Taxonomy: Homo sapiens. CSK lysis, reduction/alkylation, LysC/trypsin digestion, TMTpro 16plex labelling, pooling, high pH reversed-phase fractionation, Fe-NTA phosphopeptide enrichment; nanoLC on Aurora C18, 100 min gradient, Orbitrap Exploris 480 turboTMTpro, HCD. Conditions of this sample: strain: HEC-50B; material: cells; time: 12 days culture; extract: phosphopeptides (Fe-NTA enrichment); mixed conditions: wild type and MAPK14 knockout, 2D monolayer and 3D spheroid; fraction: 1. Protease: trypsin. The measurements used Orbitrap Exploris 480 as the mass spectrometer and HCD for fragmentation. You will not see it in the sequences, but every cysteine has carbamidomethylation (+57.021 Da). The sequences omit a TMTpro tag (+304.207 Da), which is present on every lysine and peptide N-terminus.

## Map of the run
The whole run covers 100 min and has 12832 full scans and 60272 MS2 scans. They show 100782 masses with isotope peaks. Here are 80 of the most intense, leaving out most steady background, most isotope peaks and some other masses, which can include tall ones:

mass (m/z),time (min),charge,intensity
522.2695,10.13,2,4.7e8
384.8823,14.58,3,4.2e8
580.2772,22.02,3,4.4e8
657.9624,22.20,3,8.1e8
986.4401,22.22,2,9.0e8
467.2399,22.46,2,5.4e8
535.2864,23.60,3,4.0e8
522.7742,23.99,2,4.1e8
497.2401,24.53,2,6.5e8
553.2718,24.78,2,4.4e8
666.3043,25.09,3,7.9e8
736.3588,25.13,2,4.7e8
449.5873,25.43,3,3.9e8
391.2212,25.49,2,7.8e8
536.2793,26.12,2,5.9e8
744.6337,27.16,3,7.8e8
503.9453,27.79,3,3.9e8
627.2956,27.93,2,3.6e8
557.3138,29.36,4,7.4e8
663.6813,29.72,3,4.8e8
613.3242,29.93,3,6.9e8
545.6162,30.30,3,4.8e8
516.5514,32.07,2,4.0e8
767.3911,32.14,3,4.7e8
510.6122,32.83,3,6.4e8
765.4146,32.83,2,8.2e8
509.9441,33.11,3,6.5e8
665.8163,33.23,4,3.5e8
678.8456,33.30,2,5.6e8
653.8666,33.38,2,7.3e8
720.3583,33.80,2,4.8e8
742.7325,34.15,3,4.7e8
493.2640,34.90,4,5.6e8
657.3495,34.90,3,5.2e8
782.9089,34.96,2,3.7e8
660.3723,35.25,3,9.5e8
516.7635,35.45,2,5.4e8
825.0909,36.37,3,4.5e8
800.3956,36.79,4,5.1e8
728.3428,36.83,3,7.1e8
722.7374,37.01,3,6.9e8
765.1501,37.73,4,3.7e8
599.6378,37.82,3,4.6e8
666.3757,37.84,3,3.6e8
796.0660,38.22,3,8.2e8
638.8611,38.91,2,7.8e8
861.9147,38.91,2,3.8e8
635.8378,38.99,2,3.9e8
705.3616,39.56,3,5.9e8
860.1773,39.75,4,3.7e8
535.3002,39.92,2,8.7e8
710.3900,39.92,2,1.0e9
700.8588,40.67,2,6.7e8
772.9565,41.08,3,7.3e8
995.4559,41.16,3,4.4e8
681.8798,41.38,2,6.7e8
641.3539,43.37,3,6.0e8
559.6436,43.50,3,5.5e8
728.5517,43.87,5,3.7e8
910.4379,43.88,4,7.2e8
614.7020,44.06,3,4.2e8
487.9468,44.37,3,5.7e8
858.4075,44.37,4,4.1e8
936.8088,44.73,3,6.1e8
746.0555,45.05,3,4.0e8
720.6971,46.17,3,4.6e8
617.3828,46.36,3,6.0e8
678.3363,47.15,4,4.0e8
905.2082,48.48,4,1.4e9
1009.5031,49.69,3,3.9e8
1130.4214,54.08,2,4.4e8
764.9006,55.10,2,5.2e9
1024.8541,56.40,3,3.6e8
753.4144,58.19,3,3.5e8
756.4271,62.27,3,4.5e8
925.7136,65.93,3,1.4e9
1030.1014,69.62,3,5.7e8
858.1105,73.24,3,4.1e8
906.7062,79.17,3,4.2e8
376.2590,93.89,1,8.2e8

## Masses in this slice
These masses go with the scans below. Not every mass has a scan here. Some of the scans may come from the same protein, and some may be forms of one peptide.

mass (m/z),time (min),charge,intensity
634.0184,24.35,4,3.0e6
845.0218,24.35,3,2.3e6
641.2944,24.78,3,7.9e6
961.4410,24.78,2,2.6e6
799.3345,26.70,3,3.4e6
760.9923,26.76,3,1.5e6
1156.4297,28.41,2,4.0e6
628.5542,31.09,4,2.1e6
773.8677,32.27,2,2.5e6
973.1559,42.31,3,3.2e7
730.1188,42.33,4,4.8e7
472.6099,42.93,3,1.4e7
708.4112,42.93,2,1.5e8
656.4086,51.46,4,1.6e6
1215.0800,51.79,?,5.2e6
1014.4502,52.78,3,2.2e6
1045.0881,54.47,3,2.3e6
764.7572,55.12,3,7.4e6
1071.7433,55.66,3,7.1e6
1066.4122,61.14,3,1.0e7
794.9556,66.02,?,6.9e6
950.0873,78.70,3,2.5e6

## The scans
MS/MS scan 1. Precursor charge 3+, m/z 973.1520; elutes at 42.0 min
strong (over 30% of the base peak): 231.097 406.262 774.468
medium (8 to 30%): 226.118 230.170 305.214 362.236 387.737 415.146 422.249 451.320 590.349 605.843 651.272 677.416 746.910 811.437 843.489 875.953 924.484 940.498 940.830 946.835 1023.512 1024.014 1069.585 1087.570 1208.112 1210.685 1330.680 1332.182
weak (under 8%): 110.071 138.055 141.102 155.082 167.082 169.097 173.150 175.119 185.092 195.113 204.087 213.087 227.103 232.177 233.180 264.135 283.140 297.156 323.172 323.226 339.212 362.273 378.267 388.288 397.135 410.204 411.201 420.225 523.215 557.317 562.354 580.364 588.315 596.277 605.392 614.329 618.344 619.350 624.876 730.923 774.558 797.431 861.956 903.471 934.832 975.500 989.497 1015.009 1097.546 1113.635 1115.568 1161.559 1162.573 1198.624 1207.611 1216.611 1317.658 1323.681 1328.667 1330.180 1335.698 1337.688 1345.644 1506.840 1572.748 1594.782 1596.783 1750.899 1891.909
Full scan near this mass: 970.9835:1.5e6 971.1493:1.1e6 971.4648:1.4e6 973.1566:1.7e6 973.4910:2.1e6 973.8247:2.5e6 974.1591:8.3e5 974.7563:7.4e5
Peaks accounted for:
451.320  y1 +K
580.364  y2 +E
677.416  y3 +P
339.212  y3^2+
774.468  y4 +P
387.737  y4^2+
406.262  b1 +T
590.349  b3 +PS
624.876  b6^2+ +PKE
746.910  b8^2+ +ED
811.437  b9^2+ +E
1750.899  b10 +E
875.953  b10^2+
924.484  b11^2+ +P
843.489  y5-H3PO4
422.249  y5-H3PO4^2+
1069.585  y7-H3PO4
1198.624  y8-H3PO4
1115.568  y14-H3PO4^2+
1207.611  y16-H3PO4^2+
1023.512  b13-H3PO4^2+
378.267  a1
562.354  a3
940.498  p-H3PO4^3+
167.082  PS-H2O internal
185.092  PS internal
195.113  PP internal
227.103  EP internal
903.471  PKEED internal
305.214  whole tag
940.830  p-H3PO4^3+ 13C
1024.014  b13-H3PO4^2+ 13C
1208.112  y16-H3PO4^2+ 13C
Ranking: {"TPSPKEEDEEPES[+79.9663]PPEK": 0.99}

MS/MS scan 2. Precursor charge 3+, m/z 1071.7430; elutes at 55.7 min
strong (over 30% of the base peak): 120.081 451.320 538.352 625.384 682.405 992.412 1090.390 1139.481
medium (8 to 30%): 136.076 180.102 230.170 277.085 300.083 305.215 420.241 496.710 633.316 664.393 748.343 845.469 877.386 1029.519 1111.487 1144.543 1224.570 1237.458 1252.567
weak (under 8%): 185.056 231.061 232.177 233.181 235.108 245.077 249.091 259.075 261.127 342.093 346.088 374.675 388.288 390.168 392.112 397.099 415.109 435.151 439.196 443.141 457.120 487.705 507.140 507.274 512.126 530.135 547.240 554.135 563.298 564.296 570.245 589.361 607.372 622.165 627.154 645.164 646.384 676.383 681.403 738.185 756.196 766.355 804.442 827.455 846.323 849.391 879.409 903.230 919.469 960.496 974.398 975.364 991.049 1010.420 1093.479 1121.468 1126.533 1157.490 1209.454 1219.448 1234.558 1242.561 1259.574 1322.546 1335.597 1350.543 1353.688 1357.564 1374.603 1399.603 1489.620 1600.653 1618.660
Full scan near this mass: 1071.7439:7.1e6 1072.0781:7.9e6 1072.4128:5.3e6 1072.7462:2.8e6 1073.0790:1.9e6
Peaks accounted for:
451.320  y1 +K
538.352  y2 +S
625.384  y3 +S
682.405  y4 +G
845.469  y5 +Y
960.496  y6 +D
420.241  b1 +D
507.274  b2 +S
564.296  b3 +G
846.323  b5 +S[+79.9663]D
975.364  b6 +E
1090.390  b7 +D
1237.458  b8 +F
1350.543  b9 +L
607.372  y3-H2O
664.393  y4-H2O
827.455  y5-H2O
1029.519  y7-H3PO4
1144.543  y8-H3PO4
1259.574  y9-H3PO4
1374.603  y10-H3PO4
1489.620  y11-H3PO4
1618.660  y12-H3PO4
633.316  b4-H3PO4
748.343  b5-H3PO4
877.386  b6-H3PO4
992.412  b7-H3PO4
1139.481  b8-H3PO4
1219.448  b8-H2O
1252.567  b9-H3PO4
1399.603  b10-H3PO4
1322.546  a9
231.061  DD internal
245.077  DE internal
249.091  M[+15.9949]E-CO internal
259.075  M[+15.9949]E-H2O internal
261.127  LM[+15.9949] internal
277.085  M[+15.9949]E internal
346.088  DDD internal
390.168  LM[+15.9949]E internal
392.112  M[+15.9949]ED internal
507.140  M[+15.9949]EDD internal
120.081  imm. F
136.076  imm. Y
305.215  whole tag
Ranking: {"DSGS[+79.9663]DEDFLM[+15.9949]EDDDDS[+79.9663]DYGSSK": 0.99}

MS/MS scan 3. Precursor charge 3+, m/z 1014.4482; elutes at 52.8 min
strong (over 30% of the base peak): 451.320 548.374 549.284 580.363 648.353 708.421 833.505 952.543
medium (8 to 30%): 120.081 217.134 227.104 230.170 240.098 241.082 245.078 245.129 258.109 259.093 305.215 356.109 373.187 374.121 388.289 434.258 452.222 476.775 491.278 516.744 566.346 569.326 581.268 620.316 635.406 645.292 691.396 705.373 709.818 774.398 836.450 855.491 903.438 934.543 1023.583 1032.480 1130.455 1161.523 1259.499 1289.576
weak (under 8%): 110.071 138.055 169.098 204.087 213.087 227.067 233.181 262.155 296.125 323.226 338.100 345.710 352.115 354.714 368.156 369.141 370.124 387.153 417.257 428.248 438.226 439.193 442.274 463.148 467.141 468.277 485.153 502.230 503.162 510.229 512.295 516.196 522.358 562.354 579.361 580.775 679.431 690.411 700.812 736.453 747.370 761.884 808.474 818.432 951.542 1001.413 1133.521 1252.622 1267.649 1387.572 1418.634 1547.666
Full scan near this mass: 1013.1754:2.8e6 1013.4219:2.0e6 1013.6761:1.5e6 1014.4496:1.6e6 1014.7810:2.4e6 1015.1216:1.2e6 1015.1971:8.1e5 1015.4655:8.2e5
Peaks accounted for:
451.320  y1 +K
580.363  y2 +E
708.421  y3 +Q
354.714  y3^2+
855.491  y4 +F
428.248  y4^2+
952.543  y5 +P
476.775  y5^2+
1023.583  y6 +A
512.295  y6^2+
1267.649  y8 +DE
434.258  b1 +E
549.284  b2 +D
648.353  b3 +V
705.373  b4 +G
1001.413  b6 +S[+79.9663]E
1130.455  b7 +E
1259.499  b8 +E
1387.572  b9 +Q
562.354  y2-H2O
690.411  y3-H2O
691.396  y3-NH3
345.710  y3-H2O^2+
774.398  b5-H3PO4
903.438  b6-H3PO4
1032.480  b7-H3PO4
1161.523  b8-H3PO4
1289.576  b9-H3PO4
1418.634  b10-H3PO4
1547.666  b11-H3PO4
169.098  AP internal
217.134  PF-CO internal
227.067  ED-H2O internal
240.098  EQ-H2O internal
241.082  EE-H2O internal
245.078  ED internal
245.129  PF internal
258.109  EQ internal
259.093  EE internal
356.109  EED-H2O internal
369.141  EEQ-H2O internal
373.187  PFQ internal
374.121  EED internal
387.153  EEQ internal
502.230  PFQE internal
503.162  EEED internal
516.196  EEEQ internal
120.081  imm. F
305.215  whole tag
Ranking: {"EDVGS[+79.9663]EEEQEEEDEAPFQEK": 0.99}

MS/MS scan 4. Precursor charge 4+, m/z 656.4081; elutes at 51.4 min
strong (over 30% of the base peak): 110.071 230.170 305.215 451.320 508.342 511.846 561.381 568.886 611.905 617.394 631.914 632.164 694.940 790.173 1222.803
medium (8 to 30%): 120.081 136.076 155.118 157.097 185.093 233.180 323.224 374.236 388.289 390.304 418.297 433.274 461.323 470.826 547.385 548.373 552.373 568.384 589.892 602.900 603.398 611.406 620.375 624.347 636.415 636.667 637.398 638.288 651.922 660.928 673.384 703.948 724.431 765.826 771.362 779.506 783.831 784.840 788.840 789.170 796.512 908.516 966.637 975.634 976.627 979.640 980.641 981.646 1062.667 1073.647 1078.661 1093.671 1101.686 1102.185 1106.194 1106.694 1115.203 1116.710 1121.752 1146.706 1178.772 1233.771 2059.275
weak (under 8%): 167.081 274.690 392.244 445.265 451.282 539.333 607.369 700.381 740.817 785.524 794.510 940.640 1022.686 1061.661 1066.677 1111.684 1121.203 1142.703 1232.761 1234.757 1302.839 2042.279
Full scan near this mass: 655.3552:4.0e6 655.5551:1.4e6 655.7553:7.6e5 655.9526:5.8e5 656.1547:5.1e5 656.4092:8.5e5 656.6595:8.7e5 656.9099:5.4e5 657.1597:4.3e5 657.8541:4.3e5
Peaks accounted for:
451.320  y1 +K
508.342  y2 +G
940.640  y3 +K
470.826  y3^2+
568.886  y5^2+ +PV
418.297  b1 +L
461.323  b3^2+ +KA
1022.686  b4 +T
511.846  b4^2+
1121.752  b5 +V
561.381  b5^2+
1222.803  b6 +T
611.905  b6^2+
552.373  b5-H2O^2+
602.900  b6-H2O^2+
1302.839  b7-NH3
651.922  b7-NH3^2+
694.940  b8-H3PO4^2+
390.304  a1
631.914  p-H3PO4^4+
305.215  whole tag
632.164  p-H3PO4^4+ 13C
Ranking: {"LKATVTPS[+79.9663]PVKGK": 0.99}

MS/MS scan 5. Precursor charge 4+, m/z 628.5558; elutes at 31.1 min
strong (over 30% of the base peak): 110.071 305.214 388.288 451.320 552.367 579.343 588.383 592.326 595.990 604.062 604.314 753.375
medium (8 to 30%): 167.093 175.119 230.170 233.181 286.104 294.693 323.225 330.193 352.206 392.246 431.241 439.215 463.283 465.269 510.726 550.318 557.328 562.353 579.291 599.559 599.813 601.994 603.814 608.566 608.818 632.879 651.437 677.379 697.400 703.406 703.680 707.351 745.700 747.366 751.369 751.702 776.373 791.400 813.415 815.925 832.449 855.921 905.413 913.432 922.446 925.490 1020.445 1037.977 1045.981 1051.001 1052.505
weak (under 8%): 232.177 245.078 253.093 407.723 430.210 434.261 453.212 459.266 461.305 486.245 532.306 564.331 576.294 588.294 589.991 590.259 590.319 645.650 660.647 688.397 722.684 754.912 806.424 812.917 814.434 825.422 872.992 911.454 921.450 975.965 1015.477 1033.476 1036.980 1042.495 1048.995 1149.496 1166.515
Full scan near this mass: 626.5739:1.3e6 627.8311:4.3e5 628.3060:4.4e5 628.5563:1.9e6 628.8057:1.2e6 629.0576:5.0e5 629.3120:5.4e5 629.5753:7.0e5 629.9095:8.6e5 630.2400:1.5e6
Peaks accounted for:
451.320  y1 +K
588.383  y2 +H
294.693  y2^2+
703.406  y3 +D
352.206  y3^2+
832.449  y4 +E
632.879  y5^2+ +K
697.400  y6^2+ +E
465.269  y6^3+
754.912  y7^2+ +D
392.246  b1 +S
463.283  b2 +A
592.326  b3 +E
707.351  b4 +D
814.434  y4-H2O
407.723  y4-H2O^2+
688.397  y6-H2O^2+
911.454  y10-H3PO4^2+
776.373  b5-H3PO4
905.413  b6-H3PO4
1020.445  b7-H3PO4
1149.496  b8-H3PO4
791.400  b9-H3PO4^2+
855.921  b10-H3PO4^2+
913.432  b11-H3PO4^2+
564.331  a3
604.062  p-H3PO4^4+
677.379  DEK internal
806.424  EDEK internal
110.071  imm. H
305.214  whole tag
604.314  p-H3PO4^4+ 13C
Ranking: {"SAEDS[+79.9663]EDEKEDHK": 0.99}

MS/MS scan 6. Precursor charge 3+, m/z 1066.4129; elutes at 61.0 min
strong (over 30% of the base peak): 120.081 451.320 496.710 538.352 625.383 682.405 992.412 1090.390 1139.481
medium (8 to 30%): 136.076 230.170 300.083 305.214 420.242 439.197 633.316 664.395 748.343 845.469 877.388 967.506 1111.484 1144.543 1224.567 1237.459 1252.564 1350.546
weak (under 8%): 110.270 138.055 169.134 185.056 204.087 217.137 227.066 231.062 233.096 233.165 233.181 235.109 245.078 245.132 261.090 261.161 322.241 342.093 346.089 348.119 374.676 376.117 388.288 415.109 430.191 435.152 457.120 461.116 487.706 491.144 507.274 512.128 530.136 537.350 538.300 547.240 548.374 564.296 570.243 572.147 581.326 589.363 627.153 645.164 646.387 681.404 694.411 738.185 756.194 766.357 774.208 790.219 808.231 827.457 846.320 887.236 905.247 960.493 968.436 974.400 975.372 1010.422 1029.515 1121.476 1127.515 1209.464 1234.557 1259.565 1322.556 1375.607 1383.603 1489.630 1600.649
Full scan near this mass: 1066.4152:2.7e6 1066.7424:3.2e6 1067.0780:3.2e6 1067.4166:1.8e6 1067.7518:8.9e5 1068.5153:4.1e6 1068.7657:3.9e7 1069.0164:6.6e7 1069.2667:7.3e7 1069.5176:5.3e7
Against scan 2, the neutral mass is about 15.99 Da lighter. Recurring here: that scan's b8, b9, y1, y2, y3, y4, y5 and y6.
Peaks accounted for:
451.320  y1 +K
538.352  y2 +S
625.383  y3 +S
682.405  y4 +G
845.469  y5 +Y
960.493  y6 +D
420.242  b1 +D
507.274  b2 +S
564.296  b3 +G
846.320  b5 +S[+79.9663]D
975.372  b6 +E
1090.390  b7 +D
1237.459  b8 +F
1350.546  b9 +L
664.395  y4-H2O
827.457  y5-H2O
1029.515  y7-H3PO4
1144.543  y8-H3PO4
1259.565  y9-H3PO4
1489.630  y11-H3PO4
633.316  b4-H3PO4
748.343  b5-H3PO4
877.388  b6-H3PO4
992.412  b7-H3PO4
1139.481  b8-H3PO4
1252.564  b9-H3PO4
1383.603  b10-H3PO4
1209.464  a8
1322.556  a9
217.137  LM-CO internal
227.066  DE-H2O internal
231.062  DD internal
233.096  ME-CO internal
233.165  FL-CO internal
245.078  DE internal
245.132  LM internal
261.090  ME internal
261.161  FL internal
346.089  DDD internal
376.117  MED internal
461.116  DDDD internal
491.144  MEDD internal
120.081  imm. F
136.076  imm. Y
305.214  whole tag
Ranking: {"DSGS[+79.9663]DEDFLMEDDDDS[+79.9663]DYGSSK": 0.99}

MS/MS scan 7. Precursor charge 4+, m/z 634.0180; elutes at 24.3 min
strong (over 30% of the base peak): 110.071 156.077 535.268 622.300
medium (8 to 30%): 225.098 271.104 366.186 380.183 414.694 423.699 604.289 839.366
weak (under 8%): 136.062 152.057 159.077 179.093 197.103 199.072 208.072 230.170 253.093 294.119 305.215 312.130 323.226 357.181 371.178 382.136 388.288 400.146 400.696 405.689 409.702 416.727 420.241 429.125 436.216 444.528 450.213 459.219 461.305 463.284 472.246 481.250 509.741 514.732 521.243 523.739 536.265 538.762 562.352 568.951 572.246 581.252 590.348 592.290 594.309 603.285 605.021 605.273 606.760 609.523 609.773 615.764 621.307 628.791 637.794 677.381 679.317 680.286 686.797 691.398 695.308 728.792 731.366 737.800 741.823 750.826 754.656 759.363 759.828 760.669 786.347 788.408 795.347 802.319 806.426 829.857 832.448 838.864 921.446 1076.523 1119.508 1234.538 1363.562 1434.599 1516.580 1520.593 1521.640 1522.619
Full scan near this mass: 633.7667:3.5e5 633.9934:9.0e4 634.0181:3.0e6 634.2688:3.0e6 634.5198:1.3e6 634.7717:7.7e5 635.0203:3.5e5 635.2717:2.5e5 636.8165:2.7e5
Peaks accounted for:
156.077  y1 +H
271.104  y2 +D
400.146  y3 +E
832.448  y4 +K
416.727  y4^2+
481.250  y5^2+ +E
1076.523  y6 +D
538.762  y6^2+
603.285  y7^2+ +E
420.241  b1 +D
535.268  b2 +D
622.300  b3 +S
759.363  b4 +H
380.183  b4^2+
423.699  b5^2+ +S
459.219  b6^2+ +A
523.739  b7^2+ +E
581.252  b8^2+ +D
253.093  y2-H2O
382.136  y3-H2O
472.246  y5-H2O^2+
637.794  y8-H3PO4^2+
695.308  y9-H3PO4^2+
759.828  y10-H3PO4^2+
795.347  y11-H3PO4^2+
838.864  y12-H3PO4^2+
604.289  b3-H2O
371.178  b4-H2O^2+
414.694  b5-H2O^2+
450.213  b6-H2O^2+
514.732  b7-H2O^2+
572.246  b8-H2O^2+
615.764  b9-H3PO4^2+
680.286  b10-H3PO4^2+
737.800  b11-H3PO4^2+
802.319  b12-H3PO4^2+
594.309  a3
731.366  a4
609.523  p-H3PO4^4+
159.077  SA internal
197.103  SH-CO internal
225.098  SH internal
294.119  SHS-H2O internal
312.130  SHS internal
562.352  EK internal
677.381  DEK internal
691.398  EKE internal
806.426  EDEK internal
110.071  imm. H
305.215  whole tag
609.773  p-H3PO4^4+ 13C
839.366  y12-H3PO4^2+ 13C
Ranking: {"DDSHSAEDS[+79.9663]EDEKEDH": 0.99}

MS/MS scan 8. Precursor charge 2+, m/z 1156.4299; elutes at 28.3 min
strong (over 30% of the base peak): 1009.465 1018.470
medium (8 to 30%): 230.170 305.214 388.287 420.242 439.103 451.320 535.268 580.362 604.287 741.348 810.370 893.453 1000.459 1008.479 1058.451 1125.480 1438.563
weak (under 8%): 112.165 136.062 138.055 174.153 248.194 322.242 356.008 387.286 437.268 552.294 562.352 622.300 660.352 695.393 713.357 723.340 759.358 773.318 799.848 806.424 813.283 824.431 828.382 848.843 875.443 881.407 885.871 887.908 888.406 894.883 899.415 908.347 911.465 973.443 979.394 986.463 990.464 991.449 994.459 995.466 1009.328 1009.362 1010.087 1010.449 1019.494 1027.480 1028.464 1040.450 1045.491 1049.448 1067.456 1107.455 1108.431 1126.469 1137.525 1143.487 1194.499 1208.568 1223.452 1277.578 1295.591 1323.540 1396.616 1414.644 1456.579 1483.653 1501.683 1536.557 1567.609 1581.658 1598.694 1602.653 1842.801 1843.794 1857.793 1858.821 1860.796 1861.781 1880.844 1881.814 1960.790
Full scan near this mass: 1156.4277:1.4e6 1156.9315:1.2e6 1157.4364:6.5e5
Peaks accounted for:
451.320  y1 +K
580.362  y2 +E
695.393  y3 +D
824.431  y4 +E
420.242  b1 +D
535.268  b2 +D
562.352  y2-H2O
806.424  y4-H2O
893.453  y5-H3PO4
1008.479  y6-H3PO4
1137.525  y7-H3PO4
1208.568  y8-H3PO4
604.287  b3-H3PO4
741.348  b4-H3PO4
908.347  b5-H3PO4
1108.431  b7-H3PO4
1223.452  b8-H3PO4
305.214  whole tag
Ranking: {"DDS[+79.9663]HS[+79.9663]AEDS[+79.9663]EDEK": 0.65}

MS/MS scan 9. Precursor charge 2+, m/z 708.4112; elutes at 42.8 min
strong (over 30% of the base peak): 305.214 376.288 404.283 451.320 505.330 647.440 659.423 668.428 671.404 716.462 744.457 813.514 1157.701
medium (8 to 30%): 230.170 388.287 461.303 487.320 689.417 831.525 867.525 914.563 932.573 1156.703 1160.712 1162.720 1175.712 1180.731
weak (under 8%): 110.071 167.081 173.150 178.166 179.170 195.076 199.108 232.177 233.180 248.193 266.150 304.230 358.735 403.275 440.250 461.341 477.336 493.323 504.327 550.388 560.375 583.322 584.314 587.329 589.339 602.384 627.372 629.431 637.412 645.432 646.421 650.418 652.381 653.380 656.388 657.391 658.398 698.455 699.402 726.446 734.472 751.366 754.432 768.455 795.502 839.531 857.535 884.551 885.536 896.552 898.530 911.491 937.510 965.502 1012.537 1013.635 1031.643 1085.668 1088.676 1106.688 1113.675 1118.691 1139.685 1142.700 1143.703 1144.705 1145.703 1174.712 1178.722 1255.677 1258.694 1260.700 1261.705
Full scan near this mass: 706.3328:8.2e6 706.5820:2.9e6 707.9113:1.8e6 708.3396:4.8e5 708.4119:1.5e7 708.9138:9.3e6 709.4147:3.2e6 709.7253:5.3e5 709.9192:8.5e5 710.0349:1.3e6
Peaks accounted for:
451.320  y1 +K
550.388  y2 +V
647.440  y3 +P
911.491  y5 +PS[+79.9663]
1012.537  y6 +T
404.283  b1 +V
505.330  b2 +T
602.384  b3 +P
965.502  b6 +S[+79.9663]PV
629.431  y3-H2O
716.462  y4-H3PO4
358.735  y4-H3PO4^2+
813.514  y5-H3PO4
914.563  y6-H3PO4
487.320  b2-H2O
671.404  b4-H3PO4
751.366  b4-H2O
768.455  b5-H3PO4
867.525  b6-H3PO4
376.288  a1
477.336  a2
937.510  a6
659.423  p-H3PO4^2+
699.402  p-H2O^2+
199.108  TP internal
305.214  whole tag
Ranking: {"VTPS[+79.9663]PVK": 0.99}

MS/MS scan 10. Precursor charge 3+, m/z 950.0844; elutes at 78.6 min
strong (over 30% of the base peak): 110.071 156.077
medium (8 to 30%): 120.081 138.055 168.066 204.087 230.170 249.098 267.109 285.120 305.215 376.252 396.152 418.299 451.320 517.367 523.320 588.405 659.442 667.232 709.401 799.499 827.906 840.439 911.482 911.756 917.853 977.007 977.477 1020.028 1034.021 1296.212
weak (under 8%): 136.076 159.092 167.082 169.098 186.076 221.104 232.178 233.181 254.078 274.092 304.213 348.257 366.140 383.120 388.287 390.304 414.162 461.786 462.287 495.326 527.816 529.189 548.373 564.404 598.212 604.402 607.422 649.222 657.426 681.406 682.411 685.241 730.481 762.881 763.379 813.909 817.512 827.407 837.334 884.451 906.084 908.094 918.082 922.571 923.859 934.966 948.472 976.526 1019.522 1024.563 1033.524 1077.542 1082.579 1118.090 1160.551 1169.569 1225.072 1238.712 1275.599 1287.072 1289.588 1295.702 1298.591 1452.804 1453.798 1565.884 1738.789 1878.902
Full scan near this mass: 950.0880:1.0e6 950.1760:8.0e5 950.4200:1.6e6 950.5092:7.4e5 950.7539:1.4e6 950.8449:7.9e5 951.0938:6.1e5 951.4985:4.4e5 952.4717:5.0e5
Peaks accounted for:
156.077  y1 +H
285.120  y2 +E
414.162  y3 +E
529.189  y4 +D
376.252  b1 +A
523.320  b2 +F
709.401  b3 +W
840.439  b4 +M
911.482  b5 +A
1024.563  b6 +I
762.881  b11^2+
827.407  b12^2+ +E
948.472  b14^2+ +IE
1033.524  b16^2+ +GL
267.109  y2-H2O
396.152  y3-H2O
598.212  y5-H3PO4
685.241  y6-H3PO4
1878.902  b14-NH3
348.257  a1
495.326  a2
681.406  a3
110.071  imm. H
120.081  imm. F
159.092  imm. W
305.215  whole tag
763.379  b11^2+ 13C
827.906  b12^2+ 13C
Ranking: {"AFWMAIGGDRDEIEGLSS[+79.9663]DEEH": 0.75, "AFWMAIGGDRDEIEGLS[+79.9663]SDEEH": 0.20}
The site of the modification is ambiguous.

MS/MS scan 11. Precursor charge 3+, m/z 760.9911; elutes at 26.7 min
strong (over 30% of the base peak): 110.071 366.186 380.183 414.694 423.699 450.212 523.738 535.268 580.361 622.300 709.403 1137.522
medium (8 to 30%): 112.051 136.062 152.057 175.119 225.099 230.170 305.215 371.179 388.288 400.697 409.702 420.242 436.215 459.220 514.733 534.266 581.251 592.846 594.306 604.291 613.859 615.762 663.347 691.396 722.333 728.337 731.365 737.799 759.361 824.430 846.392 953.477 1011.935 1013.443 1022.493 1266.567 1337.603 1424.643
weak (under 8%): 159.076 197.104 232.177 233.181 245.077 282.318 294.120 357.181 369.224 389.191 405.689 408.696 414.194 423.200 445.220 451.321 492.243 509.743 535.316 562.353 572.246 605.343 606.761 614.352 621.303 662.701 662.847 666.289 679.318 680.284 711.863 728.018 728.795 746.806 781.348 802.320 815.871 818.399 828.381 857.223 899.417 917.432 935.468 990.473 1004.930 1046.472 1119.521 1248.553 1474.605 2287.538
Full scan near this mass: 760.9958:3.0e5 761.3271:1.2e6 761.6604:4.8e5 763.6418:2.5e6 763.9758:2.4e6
Relative to scan 7, this peptide measures about 252.09 Da lighter. The peaks in common include that scan's b2, b3, b4, b4^2+, b5^2+, b6^2+, b7^2+ and b8^2+. Shifted by that mass: that scan's y4 to 580.361 (y2 here), y6 to 824.430 (y4 here).
Peaks accounted for:
580.361  y2 +KE
709.403  y3 +E
824.430  y4 +D
953.477  y5 +E
420.242  b1 +D
535.268  b2 +D
622.300  b3 +S
759.361  b4 +H
380.183  b4^2+
846.392  b5 +S
423.699  b5^2+
917.432  b6 +A
459.220  b6^2+
1046.472  b7 +E
523.738  b7^2+
581.251  b8^2+ +D
562.353  y2-H2O
691.396  y3-H2O
935.468  y5-H2O
1022.493  y6-H3PO4
1137.522  y7-H3PO4
1266.567  y8-H3PO4
1337.603  y9-H3PO4
1424.643  y10-H3PO4
781.348  y11-H3PO4^2+
604.291  b3-H2O
371.179  b4-H2O^2+
828.381  b5-H2O
414.694  b5-H2O^2+
899.417  b6-H2O
450.212  b6-H2O^2+
514.733  b7-H2O^2+
572.246  b8-H2O^2+
615.762  b9-H3PO4^2+
680.284  b10-H3PO4^2+
1474.605  b11-H3PO4
737.799  b11-H3PO4^2+
802.320  b12-H3PO4^2+
594.306  a3
731.365  a4
818.399  a5
728.337  p-H3PO4^3+
159.076  SA internal
197.104  SH-CO internal
225.099  SH internal
245.077  ED internal
110.071  imm. H
305.215  whole tag
Ranking: {"DDSHSAEDS[+79.9663]EDEKE": 0.99}

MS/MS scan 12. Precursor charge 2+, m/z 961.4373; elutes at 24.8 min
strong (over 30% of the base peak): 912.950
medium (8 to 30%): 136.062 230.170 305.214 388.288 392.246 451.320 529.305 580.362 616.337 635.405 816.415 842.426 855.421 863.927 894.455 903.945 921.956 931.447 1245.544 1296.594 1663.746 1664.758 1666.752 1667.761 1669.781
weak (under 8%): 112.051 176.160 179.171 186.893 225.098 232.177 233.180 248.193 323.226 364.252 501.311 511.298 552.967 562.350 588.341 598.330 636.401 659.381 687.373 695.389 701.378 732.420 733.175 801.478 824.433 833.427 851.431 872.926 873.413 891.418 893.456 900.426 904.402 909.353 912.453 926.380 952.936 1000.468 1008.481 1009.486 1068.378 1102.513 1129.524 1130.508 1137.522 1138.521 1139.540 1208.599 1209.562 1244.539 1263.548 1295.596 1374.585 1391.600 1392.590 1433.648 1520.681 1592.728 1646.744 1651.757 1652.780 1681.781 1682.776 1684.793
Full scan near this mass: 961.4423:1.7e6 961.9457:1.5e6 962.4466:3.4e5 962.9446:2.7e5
Peaks accounted for:
451.320  y1 +K
580.362  y2 +E
695.389  y3 +D
824.433  y4 +E
392.246  b1 +S
529.305  b2 +H
616.337  b3 +S
687.373  b4 +A
816.415  b5 +E
931.447  b6 +D
562.350  y2-H2O
893.456  y5-H3PO4
1008.481  y6-H3PO4
1137.522  y7-H3PO4
1295.596  y9-H3PO4
511.298  b2-H2O
598.330  b3-H2O
1000.468  b7-H3PO4
1244.539  b9-H3PO4
364.252  a1
501.311  a2
588.341  a3
659.381  a4
912.453  p-H3PO4^2+
305.214  whole tag
1009.486  y6-H3PO4 13C
1138.521  y7-H3PO4 13C
Ranking: {"SHSAEDS[+79.9663]EDEK": 0.99}

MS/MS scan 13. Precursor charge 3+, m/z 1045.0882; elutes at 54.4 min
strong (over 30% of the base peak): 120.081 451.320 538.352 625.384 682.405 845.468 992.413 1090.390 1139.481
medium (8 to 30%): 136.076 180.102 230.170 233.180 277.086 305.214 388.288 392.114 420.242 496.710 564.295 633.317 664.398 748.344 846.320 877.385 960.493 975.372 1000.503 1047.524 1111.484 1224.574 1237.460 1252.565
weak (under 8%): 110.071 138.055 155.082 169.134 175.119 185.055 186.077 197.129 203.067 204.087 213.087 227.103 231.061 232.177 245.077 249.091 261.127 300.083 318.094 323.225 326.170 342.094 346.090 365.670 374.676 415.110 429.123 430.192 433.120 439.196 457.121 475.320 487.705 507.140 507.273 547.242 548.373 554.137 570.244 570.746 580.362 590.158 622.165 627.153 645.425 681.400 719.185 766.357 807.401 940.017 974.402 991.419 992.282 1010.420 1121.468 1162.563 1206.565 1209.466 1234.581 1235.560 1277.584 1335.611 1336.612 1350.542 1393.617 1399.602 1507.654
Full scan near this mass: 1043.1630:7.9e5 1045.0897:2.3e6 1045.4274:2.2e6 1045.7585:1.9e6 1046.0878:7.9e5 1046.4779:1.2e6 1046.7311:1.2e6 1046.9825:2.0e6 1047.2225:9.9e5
Against scan 2, the neutral mass is about 79.96 Da lighter. Shared peaks include that scan's b8, b9, y1, y2, y3, y4, y5 and y6.
Peaks accounted for:
451.320  y1 +K
538.352  y2 +S
625.384  y3 +S
682.405  y4 +G
845.468  y5 +Y
960.493  y6 +D
1047.524  y7 +S
1162.563  y8 +D
1277.584  y9 +D
420.242  b1 +D
507.273  b2 +S
564.295  b3 +G
846.320  b5 +S[+79.9663]D
1090.390  b7 +ED
1237.460  b8 +F
1350.542  b9 +L
664.398  y4-H2O
633.317  b4-H3PO4
748.344  b5-H3PO4
877.385  b6-H3PO4
992.413  b7-H3PO4
1139.481  b8-H3PO4
1252.565  b9-H3PO4
1399.602  b10-H3PO4
1209.466  a8
185.055  DS-H2O internal
203.067  DS internal
231.061  DD internal
245.077  DE internal
249.091  M[+15.9949]E-CO internal
261.127  LM[+15.9949] internal
277.086  M[+15.9949]E internal
300.083  DDS-H2O internal
318.094  DDS internal
346.090  DDD internal
392.114  M[+15.9949]ED internal
433.120  DDDS internal
507.140  M[+15.9949]EDD internal
120.081  imm. F
136.076  imm. Y
305.214  whole tag
Ranking: {"DSGS[+79.9663]DEDFLM[+15.9949]EDDDDSDYGSSK": 0.99}

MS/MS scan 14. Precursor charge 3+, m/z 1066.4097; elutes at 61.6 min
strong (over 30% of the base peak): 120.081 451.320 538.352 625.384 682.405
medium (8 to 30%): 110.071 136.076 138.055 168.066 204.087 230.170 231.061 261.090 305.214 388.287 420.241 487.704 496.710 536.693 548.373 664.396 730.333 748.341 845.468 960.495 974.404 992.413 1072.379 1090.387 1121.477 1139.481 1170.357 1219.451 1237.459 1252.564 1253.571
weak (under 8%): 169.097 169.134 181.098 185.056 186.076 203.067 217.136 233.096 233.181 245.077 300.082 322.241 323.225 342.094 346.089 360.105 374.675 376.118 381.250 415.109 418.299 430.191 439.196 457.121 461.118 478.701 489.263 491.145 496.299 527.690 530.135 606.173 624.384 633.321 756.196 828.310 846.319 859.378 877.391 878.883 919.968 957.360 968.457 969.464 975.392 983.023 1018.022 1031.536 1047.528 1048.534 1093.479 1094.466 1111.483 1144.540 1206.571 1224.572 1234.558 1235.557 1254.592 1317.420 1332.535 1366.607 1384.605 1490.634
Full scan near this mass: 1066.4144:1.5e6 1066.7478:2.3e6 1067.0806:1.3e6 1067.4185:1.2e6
Same precursor as scan 6. A modification may sit on another residue here, which would move the fragments between the two sites. Shared peaks include that scan's b7, b8, y1, y2, y3, y4, y5 and y6.
Peaks accounted for:
451.320  y1 +K
538.352  y2 +S
625.384  y3 +S
682.405  y4 +G
845.468  y5 +Y
960.495  y6 +D
420.241  b1 +D
846.319  b5
1090.387  b7 +ED
1237.459  b8 +F
664.396  y4-H2O
1144.540  y8-H3PO4
489.263  b2-H3PO4
633.321  b4-H3PO4
748.341  b5-H3PO4
828.310  b5-H2O
877.391  b6-H3PO4
957.360  b6-H2O
992.413  b7-H3PO4
1072.379  b7-H2O
1139.481  b8-H3PO4
1219.451  b8-H2O
1252.564  b9-H3PO4
1332.535  b9-H2O
185.056  SD-H2O internal
203.067  SD internal
231.061  DD internal
233.096  ME-CO internal
245.077  DE internal
261.090  ME internal
342.094  DED-H2O internal
346.089  DDD internal
360.105  DED internal
376.118  MED internal
461.118  DDDD internal
491.145  MEDD internal
120.081  imm. F
136.076  imm. Y
305.214  whole tag
1253.571  b9-H3PO4 13C
Ranking: {"DS[+79.9663]GSDEDFLMEDDDDS[+79.9663]DYGSSK": 0.75, "DSGS[+79.9663]DEDFLMEDDDDS[+79.9663]DYGSSK": 0.20}
The site of the modification is ambiguous.

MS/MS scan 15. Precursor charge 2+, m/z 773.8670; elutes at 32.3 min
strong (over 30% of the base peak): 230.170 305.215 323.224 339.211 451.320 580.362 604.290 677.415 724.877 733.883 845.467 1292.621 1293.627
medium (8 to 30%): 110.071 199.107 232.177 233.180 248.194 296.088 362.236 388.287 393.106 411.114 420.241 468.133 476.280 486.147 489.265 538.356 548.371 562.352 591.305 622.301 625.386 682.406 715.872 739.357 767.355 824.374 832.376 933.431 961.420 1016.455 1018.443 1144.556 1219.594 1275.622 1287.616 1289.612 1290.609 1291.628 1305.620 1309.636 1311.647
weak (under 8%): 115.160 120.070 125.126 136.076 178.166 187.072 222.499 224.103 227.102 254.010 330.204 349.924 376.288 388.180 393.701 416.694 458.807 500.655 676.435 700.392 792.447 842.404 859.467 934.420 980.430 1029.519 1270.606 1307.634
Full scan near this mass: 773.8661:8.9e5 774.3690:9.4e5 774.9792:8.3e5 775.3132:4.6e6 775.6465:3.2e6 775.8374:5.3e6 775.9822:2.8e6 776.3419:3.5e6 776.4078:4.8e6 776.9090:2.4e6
Relative to scan 6, the neutral mass is about 1650.50 Da lighter. Shared peaks include scan 6's b1, y1, y2, y3, y4 and y5.
Peaks accounted for:
451.320  y1 +K
538.356  y2 +S
625.386  y3 +S
682.406  y4 +G
845.467  y5 +Y
420.241  b1 +D
1029.519  y7-H3PO4
489.265  b2-H3PO4
604.290  b3-H3PO4
767.355  b4-H3PO4
824.374  b5-H3PO4
724.877  p-H3PO4^2+
136.076  imm. Y
305.215  whole tag
Ranking: {"DS[+79.9663]DYGSSK": 0.99}

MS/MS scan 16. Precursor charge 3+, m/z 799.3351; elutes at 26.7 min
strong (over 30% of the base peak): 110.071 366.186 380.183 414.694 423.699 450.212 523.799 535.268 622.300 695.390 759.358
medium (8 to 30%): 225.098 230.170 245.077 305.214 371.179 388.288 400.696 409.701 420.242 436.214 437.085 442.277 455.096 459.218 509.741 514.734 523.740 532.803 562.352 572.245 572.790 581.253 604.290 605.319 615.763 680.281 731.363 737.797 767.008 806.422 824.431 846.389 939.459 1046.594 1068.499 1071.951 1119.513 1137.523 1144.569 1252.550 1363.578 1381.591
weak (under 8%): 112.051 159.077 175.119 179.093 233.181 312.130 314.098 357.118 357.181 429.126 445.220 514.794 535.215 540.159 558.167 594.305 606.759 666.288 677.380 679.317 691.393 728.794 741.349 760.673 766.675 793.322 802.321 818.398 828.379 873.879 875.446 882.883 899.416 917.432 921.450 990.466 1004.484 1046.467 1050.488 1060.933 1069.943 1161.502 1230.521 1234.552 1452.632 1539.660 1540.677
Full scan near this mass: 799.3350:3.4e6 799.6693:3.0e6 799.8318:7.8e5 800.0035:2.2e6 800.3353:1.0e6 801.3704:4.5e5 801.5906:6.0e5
Against scan 11, the neutral mass is about 115.03 Da heavier. Shared peaks include scan 11's b4^2+, b5, b5^2+, b6, b6^2+, b7, b7^2+ and b8^2+. Moved by the same mass: that scan's y2 to 695.390 (y3 here), y3 to 824.431 (y4 here), y4 to 939.459 (y5 here), y5 to 1068.499 (y6 here).
Peaks accounted for:
695.390  y3 +KED
824.431  y4 +E
939.459  y5 +D
1068.499  y6 +E
420.242  b1 +D
535.268  b2 +D
622.300  b3 +S
759.358  b4 +H
380.183  b4^2+
846.389  b5 +S
423.699  b5^2+
917.432  b6 +A
459.218  b6^2+
1046.467  b7 +E
523.740  b7^2+
1161.502  b8 +D
581.253  b8^2+
245.077  y2-H2O
677.380  y3-H2O
806.422  y4-H2O
921.450  y5-H2O
1050.488  y6-H2O
1137.523  y7-H3PO4
1252.550  y8-H3PO4
1381.591  y9-H3PO4
1452.632  y10-H3PO4
1539.660  y11-H3PO4
604.290  b3-H2O
741.349  b4-H2O
371.179  b4-H2O^2+
828.379  b5-H2O
414.694  b5-H2O^2+
899.416  b6-H2O
450.212  b6-H2O^2+
514.734  b7-H2O^2+
572.245  b8-H2O^2+
1230.521  b9-H3PO4
615.763  b9-H3PO4^2+
680.281  b10-H3PO4^2+
737.797  b11-H3PO4^2+
802.321  b12-H3PO4^2+
594.305  a3
731.363  a4
818.398  a5
766.675  p-H3PO4^3+
159.077  SA internal
225.098  SH internal
312.130  SHS internal
562.352  EK internal
691.393  EKE internal
110.071  imm. H
305.214  whole tag
767.008  p-H3PO4^3+ 13C
Ranking: {"DDSHSAEDS[+79.9663]EDEKED": 0.99}

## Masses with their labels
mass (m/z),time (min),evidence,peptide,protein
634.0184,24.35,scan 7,DDSHSAEDS[+79.9663]EDEKEDH,NUCKS1
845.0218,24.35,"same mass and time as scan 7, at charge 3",DDSHSAEDS[+79.9663]EDEKEDH,NUCKS1
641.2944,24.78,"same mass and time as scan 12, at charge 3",SHSAEDS[+79.9663]EDEK,NUCKS1
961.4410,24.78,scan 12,SHSAEDS[+79.9663]EDEK,NUCKS1
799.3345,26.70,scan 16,DDSHSAEDS[+79.9663]EDEKED,NUCKS1
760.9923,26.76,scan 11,DDSHSAEDS[+79.9663]EDEKE,NUCKS1
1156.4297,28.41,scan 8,DDS[+79.9663]HS[+79.9663]AEDS[+79.9663]EDEK (uncertain),"NUCKS1, if the peptide is right"
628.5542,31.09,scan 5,SAEDS[+79.9663]EDEKEDHK,NUCKS1
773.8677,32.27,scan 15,DS[+79.9663]DYGSSK,NUCKS1
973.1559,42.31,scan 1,TPSPKEEDEEPES[+79.9663]PPEK,NUCKS1
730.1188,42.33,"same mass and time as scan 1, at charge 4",TPSPKEEDEEPES[+79.9663]PPEK,NUCKS1
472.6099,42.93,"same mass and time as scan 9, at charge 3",VTPS[+79.9663]PVK,NUCKS1
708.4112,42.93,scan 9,VTPS[+79.9663]PVK,NUCKS1
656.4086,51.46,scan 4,LKATVTPS[+79.9663]PVKGK,NUCKS1
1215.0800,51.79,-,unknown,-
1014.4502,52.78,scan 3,EDVGS[+79.9663]EEEQEEEDEAPFQEK,NUCKS1
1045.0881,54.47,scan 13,DSGS[+79.9663]DEDFLM[+15.9949]EDDDDSDYGSSK,NUCKS1
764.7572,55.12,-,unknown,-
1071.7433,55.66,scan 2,DSGS[+79.9663]DEDFLM[+15.9949]EDDDDS[+79.9663]DYGSSK,NUCKS1
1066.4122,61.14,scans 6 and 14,DSGS[+79.9663]DEDFLMEDDDDS[+79.9663]DYGSSK,NUCKS1
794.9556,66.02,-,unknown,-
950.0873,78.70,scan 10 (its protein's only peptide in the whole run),AFWMAIGGDRDEIEGLSS[+79.9663]DEEH (site uncertain),AAGAB (rests on one peptide)

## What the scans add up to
- Scans 1, 2, 3, 4, 5, 6, 7, 9, 11, 12, 13, 14, 15 and 16: 11 peptides of Nuclear ubiquitous casein and cyclin-dependent kinase substrate 1 (NUCKS1, Q9H1E3). These scans cover residues 71-87, 109-150, 174-186 and 202-218 of its 243 residues. Scan 8 may belong here too.